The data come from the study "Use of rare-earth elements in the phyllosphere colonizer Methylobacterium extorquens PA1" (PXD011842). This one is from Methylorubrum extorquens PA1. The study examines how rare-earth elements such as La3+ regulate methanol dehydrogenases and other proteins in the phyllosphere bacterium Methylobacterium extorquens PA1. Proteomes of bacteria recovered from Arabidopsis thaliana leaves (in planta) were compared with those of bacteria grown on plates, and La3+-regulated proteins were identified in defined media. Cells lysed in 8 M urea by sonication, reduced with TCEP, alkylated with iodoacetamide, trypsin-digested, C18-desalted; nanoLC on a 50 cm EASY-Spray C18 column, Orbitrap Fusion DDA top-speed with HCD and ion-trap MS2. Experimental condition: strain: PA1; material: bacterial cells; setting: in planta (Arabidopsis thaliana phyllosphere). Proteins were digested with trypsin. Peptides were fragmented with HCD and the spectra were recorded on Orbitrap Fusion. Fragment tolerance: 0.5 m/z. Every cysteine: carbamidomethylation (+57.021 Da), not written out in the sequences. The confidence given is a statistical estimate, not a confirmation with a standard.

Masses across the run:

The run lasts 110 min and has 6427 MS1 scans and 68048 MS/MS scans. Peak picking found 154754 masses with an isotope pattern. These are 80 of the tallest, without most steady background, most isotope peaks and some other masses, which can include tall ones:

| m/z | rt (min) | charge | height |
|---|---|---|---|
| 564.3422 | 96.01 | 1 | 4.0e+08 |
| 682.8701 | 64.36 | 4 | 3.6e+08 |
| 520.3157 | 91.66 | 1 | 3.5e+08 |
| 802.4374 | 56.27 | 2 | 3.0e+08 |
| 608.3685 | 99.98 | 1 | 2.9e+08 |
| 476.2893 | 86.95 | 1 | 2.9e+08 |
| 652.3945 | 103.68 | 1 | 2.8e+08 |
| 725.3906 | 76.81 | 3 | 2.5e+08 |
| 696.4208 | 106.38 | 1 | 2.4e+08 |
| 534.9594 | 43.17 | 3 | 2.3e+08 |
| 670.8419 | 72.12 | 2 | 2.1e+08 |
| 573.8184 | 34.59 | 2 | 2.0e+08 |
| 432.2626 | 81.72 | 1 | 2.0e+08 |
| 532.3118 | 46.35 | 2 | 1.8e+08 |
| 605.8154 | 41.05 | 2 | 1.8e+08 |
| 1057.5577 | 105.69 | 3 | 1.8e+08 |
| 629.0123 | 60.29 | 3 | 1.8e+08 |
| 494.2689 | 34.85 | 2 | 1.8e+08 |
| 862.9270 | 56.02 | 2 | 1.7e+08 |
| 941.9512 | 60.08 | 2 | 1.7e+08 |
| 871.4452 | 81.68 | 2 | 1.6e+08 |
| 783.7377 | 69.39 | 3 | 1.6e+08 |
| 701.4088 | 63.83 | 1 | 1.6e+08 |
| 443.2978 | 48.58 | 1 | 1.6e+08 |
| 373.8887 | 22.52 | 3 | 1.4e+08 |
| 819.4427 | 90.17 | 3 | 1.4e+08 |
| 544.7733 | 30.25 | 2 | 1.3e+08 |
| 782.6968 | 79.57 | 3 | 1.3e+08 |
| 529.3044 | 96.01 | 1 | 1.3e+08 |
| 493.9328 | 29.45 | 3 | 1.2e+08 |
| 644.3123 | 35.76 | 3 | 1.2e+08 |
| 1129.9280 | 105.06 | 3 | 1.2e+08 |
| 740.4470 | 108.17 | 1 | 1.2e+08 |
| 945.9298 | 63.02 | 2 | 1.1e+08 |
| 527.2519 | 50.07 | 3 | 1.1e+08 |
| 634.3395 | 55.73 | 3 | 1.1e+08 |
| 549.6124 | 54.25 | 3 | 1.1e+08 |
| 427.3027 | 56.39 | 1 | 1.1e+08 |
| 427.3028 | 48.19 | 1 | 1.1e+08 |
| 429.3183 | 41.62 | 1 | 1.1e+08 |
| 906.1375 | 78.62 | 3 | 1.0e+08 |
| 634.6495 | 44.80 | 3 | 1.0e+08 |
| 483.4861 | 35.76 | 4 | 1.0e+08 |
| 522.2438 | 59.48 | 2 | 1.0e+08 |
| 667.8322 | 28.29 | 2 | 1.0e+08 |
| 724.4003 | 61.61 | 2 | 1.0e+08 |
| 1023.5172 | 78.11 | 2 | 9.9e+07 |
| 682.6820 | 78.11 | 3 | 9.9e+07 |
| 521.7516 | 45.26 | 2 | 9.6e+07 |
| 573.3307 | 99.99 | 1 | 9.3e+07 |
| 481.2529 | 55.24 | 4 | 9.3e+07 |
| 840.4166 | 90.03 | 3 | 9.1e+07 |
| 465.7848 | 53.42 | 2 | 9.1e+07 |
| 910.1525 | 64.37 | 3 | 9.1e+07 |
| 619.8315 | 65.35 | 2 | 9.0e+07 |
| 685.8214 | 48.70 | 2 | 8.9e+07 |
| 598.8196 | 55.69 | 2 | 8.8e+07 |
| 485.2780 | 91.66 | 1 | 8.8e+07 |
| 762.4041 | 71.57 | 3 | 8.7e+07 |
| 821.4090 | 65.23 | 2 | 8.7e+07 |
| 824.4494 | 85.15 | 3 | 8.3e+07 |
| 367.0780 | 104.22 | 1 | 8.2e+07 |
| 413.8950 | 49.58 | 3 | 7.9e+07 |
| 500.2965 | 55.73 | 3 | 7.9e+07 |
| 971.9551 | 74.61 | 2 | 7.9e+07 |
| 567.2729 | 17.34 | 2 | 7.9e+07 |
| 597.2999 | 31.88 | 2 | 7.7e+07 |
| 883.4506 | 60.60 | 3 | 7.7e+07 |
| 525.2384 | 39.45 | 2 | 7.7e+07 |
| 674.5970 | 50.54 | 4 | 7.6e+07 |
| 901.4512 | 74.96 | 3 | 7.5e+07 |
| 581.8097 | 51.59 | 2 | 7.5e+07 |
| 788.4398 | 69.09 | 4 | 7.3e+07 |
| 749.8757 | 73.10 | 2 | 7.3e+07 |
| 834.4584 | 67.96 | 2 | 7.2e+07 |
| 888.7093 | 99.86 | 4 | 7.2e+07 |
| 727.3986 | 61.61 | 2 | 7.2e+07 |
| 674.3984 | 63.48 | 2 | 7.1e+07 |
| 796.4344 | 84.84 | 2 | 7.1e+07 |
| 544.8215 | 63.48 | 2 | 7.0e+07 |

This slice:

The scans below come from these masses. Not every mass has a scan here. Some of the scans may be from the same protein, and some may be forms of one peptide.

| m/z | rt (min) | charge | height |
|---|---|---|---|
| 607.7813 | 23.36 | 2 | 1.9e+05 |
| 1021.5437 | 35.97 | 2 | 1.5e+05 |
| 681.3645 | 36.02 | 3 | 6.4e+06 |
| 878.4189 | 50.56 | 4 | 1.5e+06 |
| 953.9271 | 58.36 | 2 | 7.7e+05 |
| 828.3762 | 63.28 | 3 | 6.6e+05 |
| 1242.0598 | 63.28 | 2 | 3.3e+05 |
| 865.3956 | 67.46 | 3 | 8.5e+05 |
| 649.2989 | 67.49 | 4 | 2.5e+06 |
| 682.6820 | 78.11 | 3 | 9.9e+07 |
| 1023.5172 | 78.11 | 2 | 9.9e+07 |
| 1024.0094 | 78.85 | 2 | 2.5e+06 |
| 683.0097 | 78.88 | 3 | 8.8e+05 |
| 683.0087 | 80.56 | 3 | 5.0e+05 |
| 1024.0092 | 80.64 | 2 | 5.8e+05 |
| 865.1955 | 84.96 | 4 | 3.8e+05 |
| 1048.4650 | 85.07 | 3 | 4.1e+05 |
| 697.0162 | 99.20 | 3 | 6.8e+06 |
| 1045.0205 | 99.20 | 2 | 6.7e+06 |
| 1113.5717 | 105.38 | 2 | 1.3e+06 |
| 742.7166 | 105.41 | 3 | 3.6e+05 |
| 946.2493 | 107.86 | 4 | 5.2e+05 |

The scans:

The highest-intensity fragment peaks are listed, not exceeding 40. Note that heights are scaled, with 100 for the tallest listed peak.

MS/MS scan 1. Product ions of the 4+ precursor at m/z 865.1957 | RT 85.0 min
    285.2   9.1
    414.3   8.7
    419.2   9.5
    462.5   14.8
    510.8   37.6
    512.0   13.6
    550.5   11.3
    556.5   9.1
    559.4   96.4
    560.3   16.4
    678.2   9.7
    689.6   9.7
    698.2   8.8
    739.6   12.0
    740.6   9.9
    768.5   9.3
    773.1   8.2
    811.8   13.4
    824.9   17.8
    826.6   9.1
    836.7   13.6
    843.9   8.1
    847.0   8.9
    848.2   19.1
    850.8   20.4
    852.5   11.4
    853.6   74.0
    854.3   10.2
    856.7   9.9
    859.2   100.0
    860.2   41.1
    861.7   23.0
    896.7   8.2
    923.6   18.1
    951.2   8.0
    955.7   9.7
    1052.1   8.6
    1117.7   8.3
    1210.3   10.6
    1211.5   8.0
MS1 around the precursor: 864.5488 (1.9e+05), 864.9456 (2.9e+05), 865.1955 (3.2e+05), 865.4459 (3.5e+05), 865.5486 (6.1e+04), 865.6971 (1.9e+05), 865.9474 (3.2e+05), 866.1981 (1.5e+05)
Ion assignments:
* 285.2 = b4
* 414.3 = b5
* 462.5 = y9++
* 510.8 = y10++
* 556.5 = b7
* 559.4 = y11++
* 739.6 = y7
* 768.5 = b9 or y22-H2O+++
* 826.6 = y8
* 850.8 = b18++
* 923.6 = y9
* 1052.1 = y20++
* 1117.7 = y11
First choice: AAAAEAADPSALPAFLMTATRNPTPPPSPEAPVAR picked at isotope +1 [0.90]
From: DUF4167 domain-containing protein (KEC54_04780, A0AAX3WKI0, Methylorubrum extorquens)

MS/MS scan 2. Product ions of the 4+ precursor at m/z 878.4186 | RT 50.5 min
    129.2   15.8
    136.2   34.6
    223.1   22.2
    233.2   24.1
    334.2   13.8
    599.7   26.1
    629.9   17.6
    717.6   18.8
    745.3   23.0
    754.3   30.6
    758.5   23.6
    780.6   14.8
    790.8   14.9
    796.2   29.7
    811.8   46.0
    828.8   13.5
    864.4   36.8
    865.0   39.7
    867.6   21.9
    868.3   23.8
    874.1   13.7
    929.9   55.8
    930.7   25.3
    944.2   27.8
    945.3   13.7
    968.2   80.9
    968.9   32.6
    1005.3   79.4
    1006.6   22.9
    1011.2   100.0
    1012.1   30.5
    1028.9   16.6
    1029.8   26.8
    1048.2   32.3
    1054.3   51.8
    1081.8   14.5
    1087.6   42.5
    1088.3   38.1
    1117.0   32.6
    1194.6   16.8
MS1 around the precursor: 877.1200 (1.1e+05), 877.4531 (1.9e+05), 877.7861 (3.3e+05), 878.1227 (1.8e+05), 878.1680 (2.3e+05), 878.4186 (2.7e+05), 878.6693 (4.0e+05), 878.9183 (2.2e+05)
Ion assignments:
* 129.2 = y1-H2O
* 136.2 = Y immonium
* 223.1 = a2
* 233.2 = b2-H2O
* 334.2 = b3-H2O
* 745.3 = y14++
* 811.8 = b15++
* 865.0 = y17++
* 868.3 = y25+++
* 874.1 = precursor-H2O++++
* 968.2 = y28+++
* 1011.2 = y29+++ or b19++
* 1029.8 = y20++
* 1117.0 = y32+++
* 1194.6 = y23++
First choice: YSTEQNGEDVNSKGICPAALGSKDQQPAAYSPK [0.90]
From: a variant or close relative of Putative PQQ-linked dehydrogenase (TK0001_4166, A0A2N9ATZ4, Methylorubrum extorquens)

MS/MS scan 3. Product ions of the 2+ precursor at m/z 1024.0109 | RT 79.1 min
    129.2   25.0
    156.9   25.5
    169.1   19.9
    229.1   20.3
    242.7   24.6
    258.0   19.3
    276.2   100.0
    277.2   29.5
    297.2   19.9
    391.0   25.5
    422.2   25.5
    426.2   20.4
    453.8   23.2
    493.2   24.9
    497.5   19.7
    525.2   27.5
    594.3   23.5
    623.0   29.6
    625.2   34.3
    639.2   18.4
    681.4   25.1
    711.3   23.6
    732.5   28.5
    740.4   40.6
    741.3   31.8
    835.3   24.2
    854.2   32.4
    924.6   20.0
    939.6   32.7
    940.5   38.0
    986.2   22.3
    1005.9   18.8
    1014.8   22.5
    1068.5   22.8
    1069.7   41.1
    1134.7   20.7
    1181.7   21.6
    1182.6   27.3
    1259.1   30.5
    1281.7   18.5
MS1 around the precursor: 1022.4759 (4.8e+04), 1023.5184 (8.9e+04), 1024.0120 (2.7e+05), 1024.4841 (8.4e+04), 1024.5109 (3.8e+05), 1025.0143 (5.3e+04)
Ion assignments:
* 129.2 = a2
* 156.9 = b2
* 258.0 = y2-H2O
* 276.2 = y2
* 391.0 = y3
* 422.2 = b5-NH3
* 493.2 = b6-NH3
* 625.2 = y5
* 639.2 = b7
* 740.4 = y6
* 940.5 = y8
* 1014.8 = precursor-H2O++
* 1068.5 = y9
* 1181.7 = y10
First choice: GVANPAEQVLQTVDYAN(deam)TR [0.99]
From: Putative PQQ-linked dehydrogenase (TK0001_4166, A0A2N9ATZ4, Methylorubrum extorquens)

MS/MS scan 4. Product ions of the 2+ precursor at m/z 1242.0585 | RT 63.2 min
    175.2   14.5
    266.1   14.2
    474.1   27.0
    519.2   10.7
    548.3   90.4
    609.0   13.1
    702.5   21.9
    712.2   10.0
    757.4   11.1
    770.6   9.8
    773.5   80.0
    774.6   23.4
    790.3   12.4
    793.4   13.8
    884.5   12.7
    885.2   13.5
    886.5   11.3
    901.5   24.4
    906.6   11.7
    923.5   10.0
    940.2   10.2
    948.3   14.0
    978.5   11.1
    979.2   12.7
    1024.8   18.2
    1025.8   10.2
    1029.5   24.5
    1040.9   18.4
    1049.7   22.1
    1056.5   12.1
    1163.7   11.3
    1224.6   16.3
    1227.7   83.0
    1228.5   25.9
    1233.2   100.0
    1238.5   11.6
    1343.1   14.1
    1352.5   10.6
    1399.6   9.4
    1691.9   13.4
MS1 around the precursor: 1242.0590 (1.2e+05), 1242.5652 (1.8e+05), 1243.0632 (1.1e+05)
Ion assignments:
* 175.2 = y1
* 519.2 = b5
* 548.3 = y4
* 773.5 = y6
* 774.6 = y6 isotope
* 884.5 = y7-NH3
* 901.5 = y7
* 1029.5 = y8
* 1056.5 = a10
* 1227.7 = y10
* 1228.5 = y10 isotope
* 1233.2 = precursor-H2O++
* 1238.5 = b12-H2O
* 1399.6 = y12
* 1691.9 = y14
First choice: QGLGYGTDEYGDPTQQPQPFER [0.90]
From: DUF4167 domain-containing protein (KEC54_04780, A0AAX3WKI0, Methylorubrum extorquens)

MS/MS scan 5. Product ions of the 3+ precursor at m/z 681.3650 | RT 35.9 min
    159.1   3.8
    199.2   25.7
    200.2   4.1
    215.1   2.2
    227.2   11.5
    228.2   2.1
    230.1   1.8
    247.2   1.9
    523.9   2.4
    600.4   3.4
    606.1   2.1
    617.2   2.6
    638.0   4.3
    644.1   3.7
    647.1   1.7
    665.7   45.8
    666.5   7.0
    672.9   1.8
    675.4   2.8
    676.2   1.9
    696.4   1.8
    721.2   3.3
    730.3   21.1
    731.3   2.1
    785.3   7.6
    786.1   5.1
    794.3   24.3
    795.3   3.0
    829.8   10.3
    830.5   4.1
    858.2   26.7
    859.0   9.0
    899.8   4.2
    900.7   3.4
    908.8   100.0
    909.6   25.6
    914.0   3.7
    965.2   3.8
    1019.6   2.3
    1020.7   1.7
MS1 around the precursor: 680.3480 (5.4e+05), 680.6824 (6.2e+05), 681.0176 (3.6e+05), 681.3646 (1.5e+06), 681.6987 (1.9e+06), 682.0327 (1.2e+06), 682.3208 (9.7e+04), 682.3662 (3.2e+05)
Ion assignments:
* 199.2 = a2
* 227.2 = b2
* 606.1 = y17+++
* 665.7 = y12++
* 675.4 = precursor-H2O+++
* 730.3 = y13++
* 794.3 = y7
* 795.3 = y7 isotope
* 829.8 = y15++
* 858.2 = y16++
* 908.8 = y17++
* 965.2 = y18++
* 1019.6 = y9
* 1020.7 = y9 isotope
First choice: IITGAQEPGRPQVTQGYAR [0.99]
From: DUF4167 domain-containing protein (KEC54_04780, A0AAX3WKI0, Methylorubrum extorquens)

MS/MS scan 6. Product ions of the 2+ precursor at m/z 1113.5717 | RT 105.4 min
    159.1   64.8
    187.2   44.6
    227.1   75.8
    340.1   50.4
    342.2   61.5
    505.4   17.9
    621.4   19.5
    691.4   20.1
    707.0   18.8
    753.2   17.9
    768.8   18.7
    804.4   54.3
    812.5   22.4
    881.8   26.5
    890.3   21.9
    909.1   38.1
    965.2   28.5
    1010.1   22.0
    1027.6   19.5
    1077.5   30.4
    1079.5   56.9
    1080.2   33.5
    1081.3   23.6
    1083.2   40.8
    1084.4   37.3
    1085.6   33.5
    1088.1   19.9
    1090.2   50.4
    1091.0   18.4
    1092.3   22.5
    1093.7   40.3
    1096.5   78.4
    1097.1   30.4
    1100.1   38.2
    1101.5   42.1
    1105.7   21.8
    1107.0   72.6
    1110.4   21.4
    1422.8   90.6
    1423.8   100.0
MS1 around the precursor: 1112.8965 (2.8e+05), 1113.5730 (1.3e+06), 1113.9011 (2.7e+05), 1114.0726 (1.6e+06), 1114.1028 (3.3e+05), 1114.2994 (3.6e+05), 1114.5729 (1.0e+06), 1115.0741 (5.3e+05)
Ion assignments:
* 159.1 = a2
* 187.2 = b2
* 621.4 = y5
* 691.4 = b6
* 768.8 = y13++
* 804.4 = b7
* 881.8 = y15++
* 1422.8 = y12
* 1423.8 = y12 isotope
First choice: SVYDPEIPADIYELGLIYR [0.90]
From: SUF system Fe-S cluster assembly protein (BK022_19175, A0A1S1P2B2, Methylorubrum extorquens)

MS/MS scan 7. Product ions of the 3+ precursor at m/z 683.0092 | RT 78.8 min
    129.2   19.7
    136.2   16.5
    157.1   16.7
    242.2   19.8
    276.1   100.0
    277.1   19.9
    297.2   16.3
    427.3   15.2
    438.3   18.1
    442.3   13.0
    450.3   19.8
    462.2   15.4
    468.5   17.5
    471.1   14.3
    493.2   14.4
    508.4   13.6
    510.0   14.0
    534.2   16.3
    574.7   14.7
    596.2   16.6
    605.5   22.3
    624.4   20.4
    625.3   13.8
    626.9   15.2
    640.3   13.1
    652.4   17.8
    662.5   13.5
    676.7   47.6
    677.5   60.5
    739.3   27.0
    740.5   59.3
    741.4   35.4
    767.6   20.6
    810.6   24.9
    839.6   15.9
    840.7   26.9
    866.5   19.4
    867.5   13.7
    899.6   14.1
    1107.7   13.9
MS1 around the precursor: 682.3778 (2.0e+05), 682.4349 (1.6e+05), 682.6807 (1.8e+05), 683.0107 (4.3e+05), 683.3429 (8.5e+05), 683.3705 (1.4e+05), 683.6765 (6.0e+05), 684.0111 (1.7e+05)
Same neutral mass as scan 3, in a different charge state and at about the same time. The peaks in common include scan 3's b2, y2 and y6.
Ion assignments:
* 129.2 = a2
* 136.2 = Y immonium
* 157.1 = b2
* 276.1 = y2
* 462.2 = y4
* 471.1 = y8++
* 596.2 = b12-H2O++
* 740.5 = y6
* 741.4 = y6 isotope
* 767.6 = b8
* 839.6 = y7
* 866.5 = b9
* 867.5 = b9 isotope
* 1107.7 = b11
First choice: GVANPAEQVLQTVDYAN(deam)TR [0.98]
From: Putative PQQ-linked dehydrogenase (TK0001_4166, A0A2N9ATZ4, Methylorubrum extorquens)

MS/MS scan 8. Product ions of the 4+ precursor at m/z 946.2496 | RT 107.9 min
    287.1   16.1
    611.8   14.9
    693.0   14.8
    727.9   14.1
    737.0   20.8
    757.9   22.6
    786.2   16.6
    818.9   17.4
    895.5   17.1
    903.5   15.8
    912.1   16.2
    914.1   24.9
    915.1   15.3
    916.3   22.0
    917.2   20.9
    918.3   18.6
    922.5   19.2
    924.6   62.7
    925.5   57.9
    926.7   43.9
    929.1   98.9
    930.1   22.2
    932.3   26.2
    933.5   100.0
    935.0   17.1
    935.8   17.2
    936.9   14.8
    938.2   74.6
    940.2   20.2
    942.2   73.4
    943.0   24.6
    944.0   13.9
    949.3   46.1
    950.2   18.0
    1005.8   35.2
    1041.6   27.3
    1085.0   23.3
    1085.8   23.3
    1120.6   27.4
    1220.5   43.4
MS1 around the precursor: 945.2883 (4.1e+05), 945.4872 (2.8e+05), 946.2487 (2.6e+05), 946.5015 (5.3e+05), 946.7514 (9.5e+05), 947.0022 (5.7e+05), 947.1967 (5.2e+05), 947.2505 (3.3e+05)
Ion assignments:
* 737.0 = b16++
* 949.3 = y17++
* 1005.8 = y18++
* 1085.0 = y20++
* 1120.6 = b12
First choice: STDATITGGTNTPALAAASAIPAEEIDRLTDDIVVALK [0.60] or anything else [0.40]
From: SUF system Fe-S cluster assembly protein (BK022_19175, A0A1S1P2B2, Methylorubrum extorquens), if the peptide is right

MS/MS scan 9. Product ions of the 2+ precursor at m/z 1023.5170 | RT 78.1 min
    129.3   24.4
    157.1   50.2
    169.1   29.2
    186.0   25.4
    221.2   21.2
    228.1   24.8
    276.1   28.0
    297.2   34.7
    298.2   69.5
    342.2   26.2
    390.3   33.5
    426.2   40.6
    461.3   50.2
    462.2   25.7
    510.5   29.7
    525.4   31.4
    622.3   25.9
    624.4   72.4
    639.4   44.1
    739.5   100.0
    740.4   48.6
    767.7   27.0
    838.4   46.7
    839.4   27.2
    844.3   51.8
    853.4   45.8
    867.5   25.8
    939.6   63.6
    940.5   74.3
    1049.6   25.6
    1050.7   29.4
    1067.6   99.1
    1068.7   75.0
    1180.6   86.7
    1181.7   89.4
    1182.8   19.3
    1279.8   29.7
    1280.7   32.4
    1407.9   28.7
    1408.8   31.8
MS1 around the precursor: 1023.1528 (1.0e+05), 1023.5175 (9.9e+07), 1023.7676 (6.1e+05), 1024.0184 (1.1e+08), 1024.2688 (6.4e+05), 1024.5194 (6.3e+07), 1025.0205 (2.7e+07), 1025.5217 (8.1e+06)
Against scan 3, the neutral mass is about 0.99 Da lighter. Shared peaks include that scan's b2, b7 and y2.
Ion assignments:
* 129.3 = a2
* 157.1 = b2
* 228.1 = b3
* 276.1 = y2
* 342.2 = b4
* 390.3 = y3
* 461.3 = y4
* 510.5 = b6
* 622.3 = b7-NH3
* 624.4 = y5
* 639.4 = b7
* 739.5 = y6
* 740.4 = y6 isotope
* 838.4 = y7
* 839.4 = y7 isotope
* 853.4 = y15++
* 939.6 = y8
* 1049.6 = y9-H2O
* 1067.6 = y9
* 1068.7 = y9 isotope
* 1180.6 = y10
* 1279.8 = y11
* 1407.9 = y12
First choice: GVANPAEQVLQTVDYANTR [0.99]
From: Putative PQQ-linked dehydrogenase (TK0001_4166, A0A2N9ATZ4, Methylorubrum extorquens)

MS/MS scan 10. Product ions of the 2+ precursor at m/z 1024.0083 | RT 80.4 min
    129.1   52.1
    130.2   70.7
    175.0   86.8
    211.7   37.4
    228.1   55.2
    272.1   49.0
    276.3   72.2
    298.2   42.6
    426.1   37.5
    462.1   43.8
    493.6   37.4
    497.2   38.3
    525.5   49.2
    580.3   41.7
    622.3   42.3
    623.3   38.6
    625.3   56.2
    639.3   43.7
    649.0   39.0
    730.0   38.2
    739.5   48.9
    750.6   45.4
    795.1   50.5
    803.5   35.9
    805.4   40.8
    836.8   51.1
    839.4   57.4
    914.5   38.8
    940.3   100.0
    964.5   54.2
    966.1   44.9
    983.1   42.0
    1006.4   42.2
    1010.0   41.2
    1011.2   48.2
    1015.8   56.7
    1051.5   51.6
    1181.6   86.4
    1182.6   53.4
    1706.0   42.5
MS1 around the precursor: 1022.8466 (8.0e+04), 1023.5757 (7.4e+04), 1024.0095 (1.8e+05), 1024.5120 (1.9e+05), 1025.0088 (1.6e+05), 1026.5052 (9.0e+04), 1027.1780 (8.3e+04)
The same neutral mass as scan 7, at another charge, but 2 min later. Shared peaks include scan 7's y2, y4 and y7.
Ion assignments:
* 129.1 = a2
* 175.0 = y1
* 228.1 = b3
* 276.3 = y2
* 462.1 = y4
* 622.3 = b7-NH3
* 625.3 = y5
* 639.3 = b7
* 839.4 = y7
* 940.3 = y8
* 1015.8 = precursor-NH3++
* 1181.6 = y10
* 1182.6 = y10 isotope
* 1706.0 = y15
First choice: GVANPAEQVLQTVDYAN(deam)TR [0.98]
From: Putative PQQ-linked dehydrogenase (TK0001_4166, A0A2N9ATZ4, Methylorubrum extorquens)

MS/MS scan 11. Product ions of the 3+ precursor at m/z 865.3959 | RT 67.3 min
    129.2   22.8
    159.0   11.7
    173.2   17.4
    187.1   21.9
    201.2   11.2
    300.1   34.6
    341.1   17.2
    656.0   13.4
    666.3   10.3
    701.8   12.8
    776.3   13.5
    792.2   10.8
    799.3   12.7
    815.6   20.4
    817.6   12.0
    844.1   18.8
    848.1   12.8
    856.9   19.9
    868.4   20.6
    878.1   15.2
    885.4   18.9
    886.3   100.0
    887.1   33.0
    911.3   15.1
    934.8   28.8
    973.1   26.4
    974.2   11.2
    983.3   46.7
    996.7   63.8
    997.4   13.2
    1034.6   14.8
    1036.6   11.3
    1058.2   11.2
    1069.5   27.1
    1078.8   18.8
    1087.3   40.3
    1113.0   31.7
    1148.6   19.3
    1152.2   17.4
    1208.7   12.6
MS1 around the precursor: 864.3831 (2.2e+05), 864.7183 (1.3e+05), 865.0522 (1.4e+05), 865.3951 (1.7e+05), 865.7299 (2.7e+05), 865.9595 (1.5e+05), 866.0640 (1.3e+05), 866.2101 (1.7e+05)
Ion assignments:
* 159.0 = a2
* 187.1 = b2
* 300.1 = b3
* 656.0 = y16+++
* 934.8 = y15++
* 983.3 = y16++
* 1113.0 = y19++
First choice: DALASGDPVAAENYFQHGEHYFR [0.90]
From: DUF4167 domain-containing protein (KEC54_04780, A0AAX3WKI0, Methylorubrum extorquens)

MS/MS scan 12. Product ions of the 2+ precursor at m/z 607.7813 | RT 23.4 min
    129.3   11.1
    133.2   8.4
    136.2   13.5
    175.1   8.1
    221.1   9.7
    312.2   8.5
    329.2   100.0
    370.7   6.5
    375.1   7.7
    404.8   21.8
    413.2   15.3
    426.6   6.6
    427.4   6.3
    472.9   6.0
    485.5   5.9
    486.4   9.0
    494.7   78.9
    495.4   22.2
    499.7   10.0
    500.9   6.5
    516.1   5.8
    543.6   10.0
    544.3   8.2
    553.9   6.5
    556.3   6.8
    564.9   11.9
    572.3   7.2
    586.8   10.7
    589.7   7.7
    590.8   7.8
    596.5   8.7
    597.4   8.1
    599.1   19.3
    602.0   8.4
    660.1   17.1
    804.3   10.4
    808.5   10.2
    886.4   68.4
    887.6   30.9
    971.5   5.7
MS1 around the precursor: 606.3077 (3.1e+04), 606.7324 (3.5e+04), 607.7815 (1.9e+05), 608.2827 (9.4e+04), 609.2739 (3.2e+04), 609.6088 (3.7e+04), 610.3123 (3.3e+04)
Ion assignments:
* 136.2 = Y immonium
* 175.1 = y1
* 312.2 = y3-NH3
* 329.2 = y3
* 413.2 = y7++
* 494.7 = y8++
* 572.3 = y5
* 599.1 = precursor-H2O++
* 808.5 = y7-NH3
* 886.4 = b7
* 887.6 = b7 isotope
* 971.5 = y8-NH3
First choice: (pyro)-QDYPRQDGPR [0.99]
From: DUF4167 domain-containing protein (KEC54_04780, A0AAX3WKI0, Methylorubrum extorquens)

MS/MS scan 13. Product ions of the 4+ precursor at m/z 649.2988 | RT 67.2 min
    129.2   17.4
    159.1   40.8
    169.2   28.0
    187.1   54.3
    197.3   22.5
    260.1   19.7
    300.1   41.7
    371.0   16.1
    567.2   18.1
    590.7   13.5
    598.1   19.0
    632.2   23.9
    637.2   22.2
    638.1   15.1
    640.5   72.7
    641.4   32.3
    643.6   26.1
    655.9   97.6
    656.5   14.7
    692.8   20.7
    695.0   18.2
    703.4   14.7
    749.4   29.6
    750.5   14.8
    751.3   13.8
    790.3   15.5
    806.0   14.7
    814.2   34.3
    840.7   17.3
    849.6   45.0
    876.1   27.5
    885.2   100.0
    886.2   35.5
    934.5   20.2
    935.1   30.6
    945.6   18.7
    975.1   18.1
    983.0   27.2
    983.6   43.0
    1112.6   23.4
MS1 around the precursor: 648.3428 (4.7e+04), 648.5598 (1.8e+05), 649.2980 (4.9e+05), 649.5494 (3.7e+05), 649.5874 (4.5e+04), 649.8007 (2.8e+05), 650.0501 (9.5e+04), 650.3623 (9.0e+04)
Same neutral mass as scan 11, at another charge and at about the same time. Shared peaks include scan 11's b2, b3, y15++, y16++, y16+++ and y19++.
Ion assignments:
* 159.1 = a2
* 169.2 = b2-H2O
* 187.1 = b2
* 300.1 = b3
* 371.0 = b4
* 655.9 = y16+++
* 749.4 = y11++
* 790.3 = y6-H2O
* 814.2 = y12++
* 849.6 = y13++
* 876.1 = y14-H2O++
* 885.2 = y14++
* 934.5 = y15++
* 945.6 = y7
* 983.0 = y16++
* 1112.6 = y19++
First choice: DALASGDPVAAENYFQHGEHYFR [0.99]
From: DUF4167 domain-containing protein (KEC54_04780, A0AAX3WKI0, Methylorubrum extorquens)

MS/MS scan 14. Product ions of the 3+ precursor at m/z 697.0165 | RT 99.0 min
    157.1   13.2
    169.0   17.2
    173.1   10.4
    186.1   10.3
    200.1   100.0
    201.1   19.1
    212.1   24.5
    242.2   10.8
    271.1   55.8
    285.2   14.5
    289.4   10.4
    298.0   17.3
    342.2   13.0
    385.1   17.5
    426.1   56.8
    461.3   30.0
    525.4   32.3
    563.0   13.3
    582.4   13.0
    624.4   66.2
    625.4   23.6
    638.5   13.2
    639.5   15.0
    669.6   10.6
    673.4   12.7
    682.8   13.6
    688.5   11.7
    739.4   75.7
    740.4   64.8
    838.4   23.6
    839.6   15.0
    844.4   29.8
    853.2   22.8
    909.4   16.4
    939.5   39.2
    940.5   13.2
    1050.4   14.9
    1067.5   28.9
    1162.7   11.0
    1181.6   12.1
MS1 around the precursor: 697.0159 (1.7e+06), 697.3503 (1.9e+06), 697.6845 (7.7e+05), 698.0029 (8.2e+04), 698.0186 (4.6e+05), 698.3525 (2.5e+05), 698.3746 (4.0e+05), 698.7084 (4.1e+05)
Relative to scan 9, the neutral mass is about 43.01 Da heavier. Recurring here: that scan's y4, y5, y6, y7, y8, y9 and y15++. Shifted by that mass: scan 9's b2 to 200.1, b3 to 271.1, b4 to 385.1.
Ion assignments:
* 157.1 = y1-H2O
* 200.1 = b2
* 271.1 = b3
* 385.1 = b4
* 461.3 = y4
* 525.4 = y9-H2O++ or a6
* 624.4 = y5
* 625.4 = y5 isotope
* 739.4 = y6
* 838.4 = y7
* 853.2 = y15++
* 909.4 = b9
* 939.5 = y8
* 940.5 = y8 isotope
* 1067.5 = y9
First choice: (carb)-GVANPAEQVLQTVDYANTR [0.85] or anything else [0.15]
From: Putative PQQ-linked dehydrogenase (TK0001_4166, A0A2N9ATZ4, Methylorubrum extorquens)

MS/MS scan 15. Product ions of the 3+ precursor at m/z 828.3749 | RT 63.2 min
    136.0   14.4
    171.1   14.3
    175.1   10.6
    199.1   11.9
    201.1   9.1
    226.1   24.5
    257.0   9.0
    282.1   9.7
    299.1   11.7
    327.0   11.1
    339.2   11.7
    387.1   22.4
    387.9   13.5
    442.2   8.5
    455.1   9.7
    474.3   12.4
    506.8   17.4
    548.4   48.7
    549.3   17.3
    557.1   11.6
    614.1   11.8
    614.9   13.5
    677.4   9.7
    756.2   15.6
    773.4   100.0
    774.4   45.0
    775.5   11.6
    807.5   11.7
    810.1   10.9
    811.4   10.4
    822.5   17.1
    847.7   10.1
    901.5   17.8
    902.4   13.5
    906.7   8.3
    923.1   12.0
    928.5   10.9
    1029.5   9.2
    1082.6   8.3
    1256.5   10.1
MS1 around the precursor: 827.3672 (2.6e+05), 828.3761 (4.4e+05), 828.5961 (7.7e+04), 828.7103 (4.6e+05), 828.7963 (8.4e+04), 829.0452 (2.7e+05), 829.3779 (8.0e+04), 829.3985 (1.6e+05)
Same neutral mass as scan 4, in a different charge state and at about the same time. Shared peaks include that scan's y1, y4, y6, y7 and y8.
Ion assignments:
* 136.0 = Y immonium
* 175.1 = y1
* 226.1 = y3++
* 282.1 = b3-NH3
* 299.1 = b3
* 548.4 = y4
* 549.3 = y4 isotope
* 677.4 = b7 or b13++
* 773.4 = y6
* 774.4 = y6 isotope
* 822.5 = precursor-H2O+++
* 901.5 = y7
* 1029.5 = y8
* 1256.5 = b12
First choice: QGLGYGTDEYGDPTQQPQPFER [0.90]
From: DUF4167 domain-containing protein (KEC54_04780, A0AAX3WKI0, Methylorubrum extorquens)

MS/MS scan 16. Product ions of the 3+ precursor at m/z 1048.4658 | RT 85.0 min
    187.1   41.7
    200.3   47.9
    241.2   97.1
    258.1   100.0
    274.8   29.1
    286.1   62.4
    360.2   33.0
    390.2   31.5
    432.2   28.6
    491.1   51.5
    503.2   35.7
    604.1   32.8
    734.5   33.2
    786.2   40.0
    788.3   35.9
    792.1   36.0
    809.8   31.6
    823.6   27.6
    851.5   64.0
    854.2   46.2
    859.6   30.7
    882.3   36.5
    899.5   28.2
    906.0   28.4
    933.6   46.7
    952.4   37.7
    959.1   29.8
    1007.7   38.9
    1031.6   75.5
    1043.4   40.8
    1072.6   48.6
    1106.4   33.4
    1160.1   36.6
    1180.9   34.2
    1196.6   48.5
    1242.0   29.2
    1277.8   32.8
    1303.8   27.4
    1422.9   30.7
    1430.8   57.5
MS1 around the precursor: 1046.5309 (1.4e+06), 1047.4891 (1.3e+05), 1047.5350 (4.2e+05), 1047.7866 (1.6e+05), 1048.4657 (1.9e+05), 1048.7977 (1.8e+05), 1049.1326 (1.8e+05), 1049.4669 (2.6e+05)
Ion assignments:
* 258.1 = a2
* 274.8 = y2
* 286.1 = b2
* 390.2 = y3
* 432.2 = b3-NH3
* 491.1 = y4
* 604.1 = y5
* 899.5 = y22+++
* 1043.4 = y17++
* 1160.1 = y19++
* 1303.8 = b10
First choice: WVYQM(ox)TPHDEWDYDGINEMILTDQK [0.55] or WVYQMTPHDEWDYDGINEM(ox)ILTDQK [0.35]
From: a variant or close relative of Putative PQQ-linked dehydrogenase (TK0001_4166, A0A2N9ATZ4, Methylorubrum extorquens)

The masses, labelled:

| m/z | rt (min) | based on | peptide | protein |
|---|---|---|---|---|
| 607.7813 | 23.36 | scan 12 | (pyro)-QDYPRQDGPR | DUF4167 domain-containing protein (A0AAX3WKI0) |
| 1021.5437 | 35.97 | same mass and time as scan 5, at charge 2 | IITGAQEPGRPQVTQGYAR | DUF4167 domain-containing protein (A0AAX3WKI0) |
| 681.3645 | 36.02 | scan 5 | IITGAQEPGRPQVTQGYAR | DUF4167 domain-containing protein (A0AAX3WKI0) |
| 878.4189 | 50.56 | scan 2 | YSTEQNGEDVNSKGICPAALGSKDQQPAAYSPK | a variant or close relative of Putative PQQ-linked dehydrogenase (A0A2N9ATZ4) |
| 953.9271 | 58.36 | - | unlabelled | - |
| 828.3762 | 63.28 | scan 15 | QGLGYGTDEYGDPTQQPQPFER | DUF4167 domain-containing protein (A0AAX3WKI0) |
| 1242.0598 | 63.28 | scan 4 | QGLGYGTDEYGDPTQQPQPFER | DUF4167 domain-containing protein (A0AAX3WKI0) |
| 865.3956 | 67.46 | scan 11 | DALASGDPVAAENYFQHGEHYFR | DUF4167 domain-containing protein (A0AAX3WKI0) |
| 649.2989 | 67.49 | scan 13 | DALASGDPVAAENYFQHGEHYFR | DUF4167 domain-containing protein (A0AAX3WKI0) |
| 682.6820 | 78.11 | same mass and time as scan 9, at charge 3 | GVANPAEQVLQTVDYANTR | Putative PQQ-linked dehydrogenase (A0A2N9ATZ4) |
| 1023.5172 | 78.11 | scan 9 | GVANPAEQVLQTVDYANTR | Putative PQQ-linked dehydrogenase (A0A2N9ATZ4) |
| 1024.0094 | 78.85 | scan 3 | GVANPAEQVLQTVDYAN(deam)TR | Putative PQQ-linked dehydrogenase (A0A2N9ATZ4) |
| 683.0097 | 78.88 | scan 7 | GVANPAEQVLQTVDYAN(deam)TR | Putative PQQ-linked dehydrogenase (A0A2N9ATZ4) |
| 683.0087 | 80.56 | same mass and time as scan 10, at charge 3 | GVANPAEQVLQTVDYAN(deam)TR | Putative PQQ-linked dehydrogenase (A0A2N9ATZ4) |
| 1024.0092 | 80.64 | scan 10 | GVANPAEQVLQTVDYAN(deam)TR | Putative PQQ-linked dehydrogenase (A0A2N9ATZ4) |
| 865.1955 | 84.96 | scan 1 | AAAAEAADPSALPAFLMTATRNPTPPPSPEAPVAR picked at isotope +1 | DUF4167 domain-containing protein (A0AAX3WKI0) |
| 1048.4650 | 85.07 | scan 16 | WVYQM(ox)TPHDEWDYDGINEMILTDQK (site uncertain) | a variant or close relative of Putative PQQ-linked dehydrogenase (A0A2N9ATZ4) |
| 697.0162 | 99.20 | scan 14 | (carb)-GVANPAEQVLQTVDYANTR | Putative PQQ-linked dehydrogenase (A0A2N9ATZ4) |
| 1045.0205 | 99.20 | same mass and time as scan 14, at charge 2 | (carb)-GVANPAEQVLQTVDYANTR | Putative PQQ-linked dehydrogenase (A0A2N9ATZ4) |
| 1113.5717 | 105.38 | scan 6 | SVYDPEIPADIYELGLIYR | SUF system Fe-S cluster assembly protein (A0A1S1P2B2) |
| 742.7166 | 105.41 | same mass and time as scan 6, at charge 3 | SVYDPEIPADIYELGLIYR | SUF system Fe-S cluster assembly protein (A0A1S1P2B2) |
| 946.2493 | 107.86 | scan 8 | STDATITGGTNTPALAAASAIPAEEIDRLTDDIVVALK (uncertain) | SUF system Fe-S cluster assembly protein (A0A1S1P2B2), if the peptide is right |

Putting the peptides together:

- Scans 1, 4, 5, 11, 12, 13 and 15: 5 peptides of DUF4167 domain-containing protein (KEC54_04780, A0AAX3WKI0, Methylorubrum extorquens). These scans cover residues 43-84, 108-129, 209-218 and 338-372 of its 424 residues.
- Scans 2, 3, 7, 9, 10, 14 and 16: 3 peptides of Putative PQQ-linked dehydrogenase (TK0001_4166, A0A2N9ATZ4, Methylorubrum extorquens) or of its close relatives.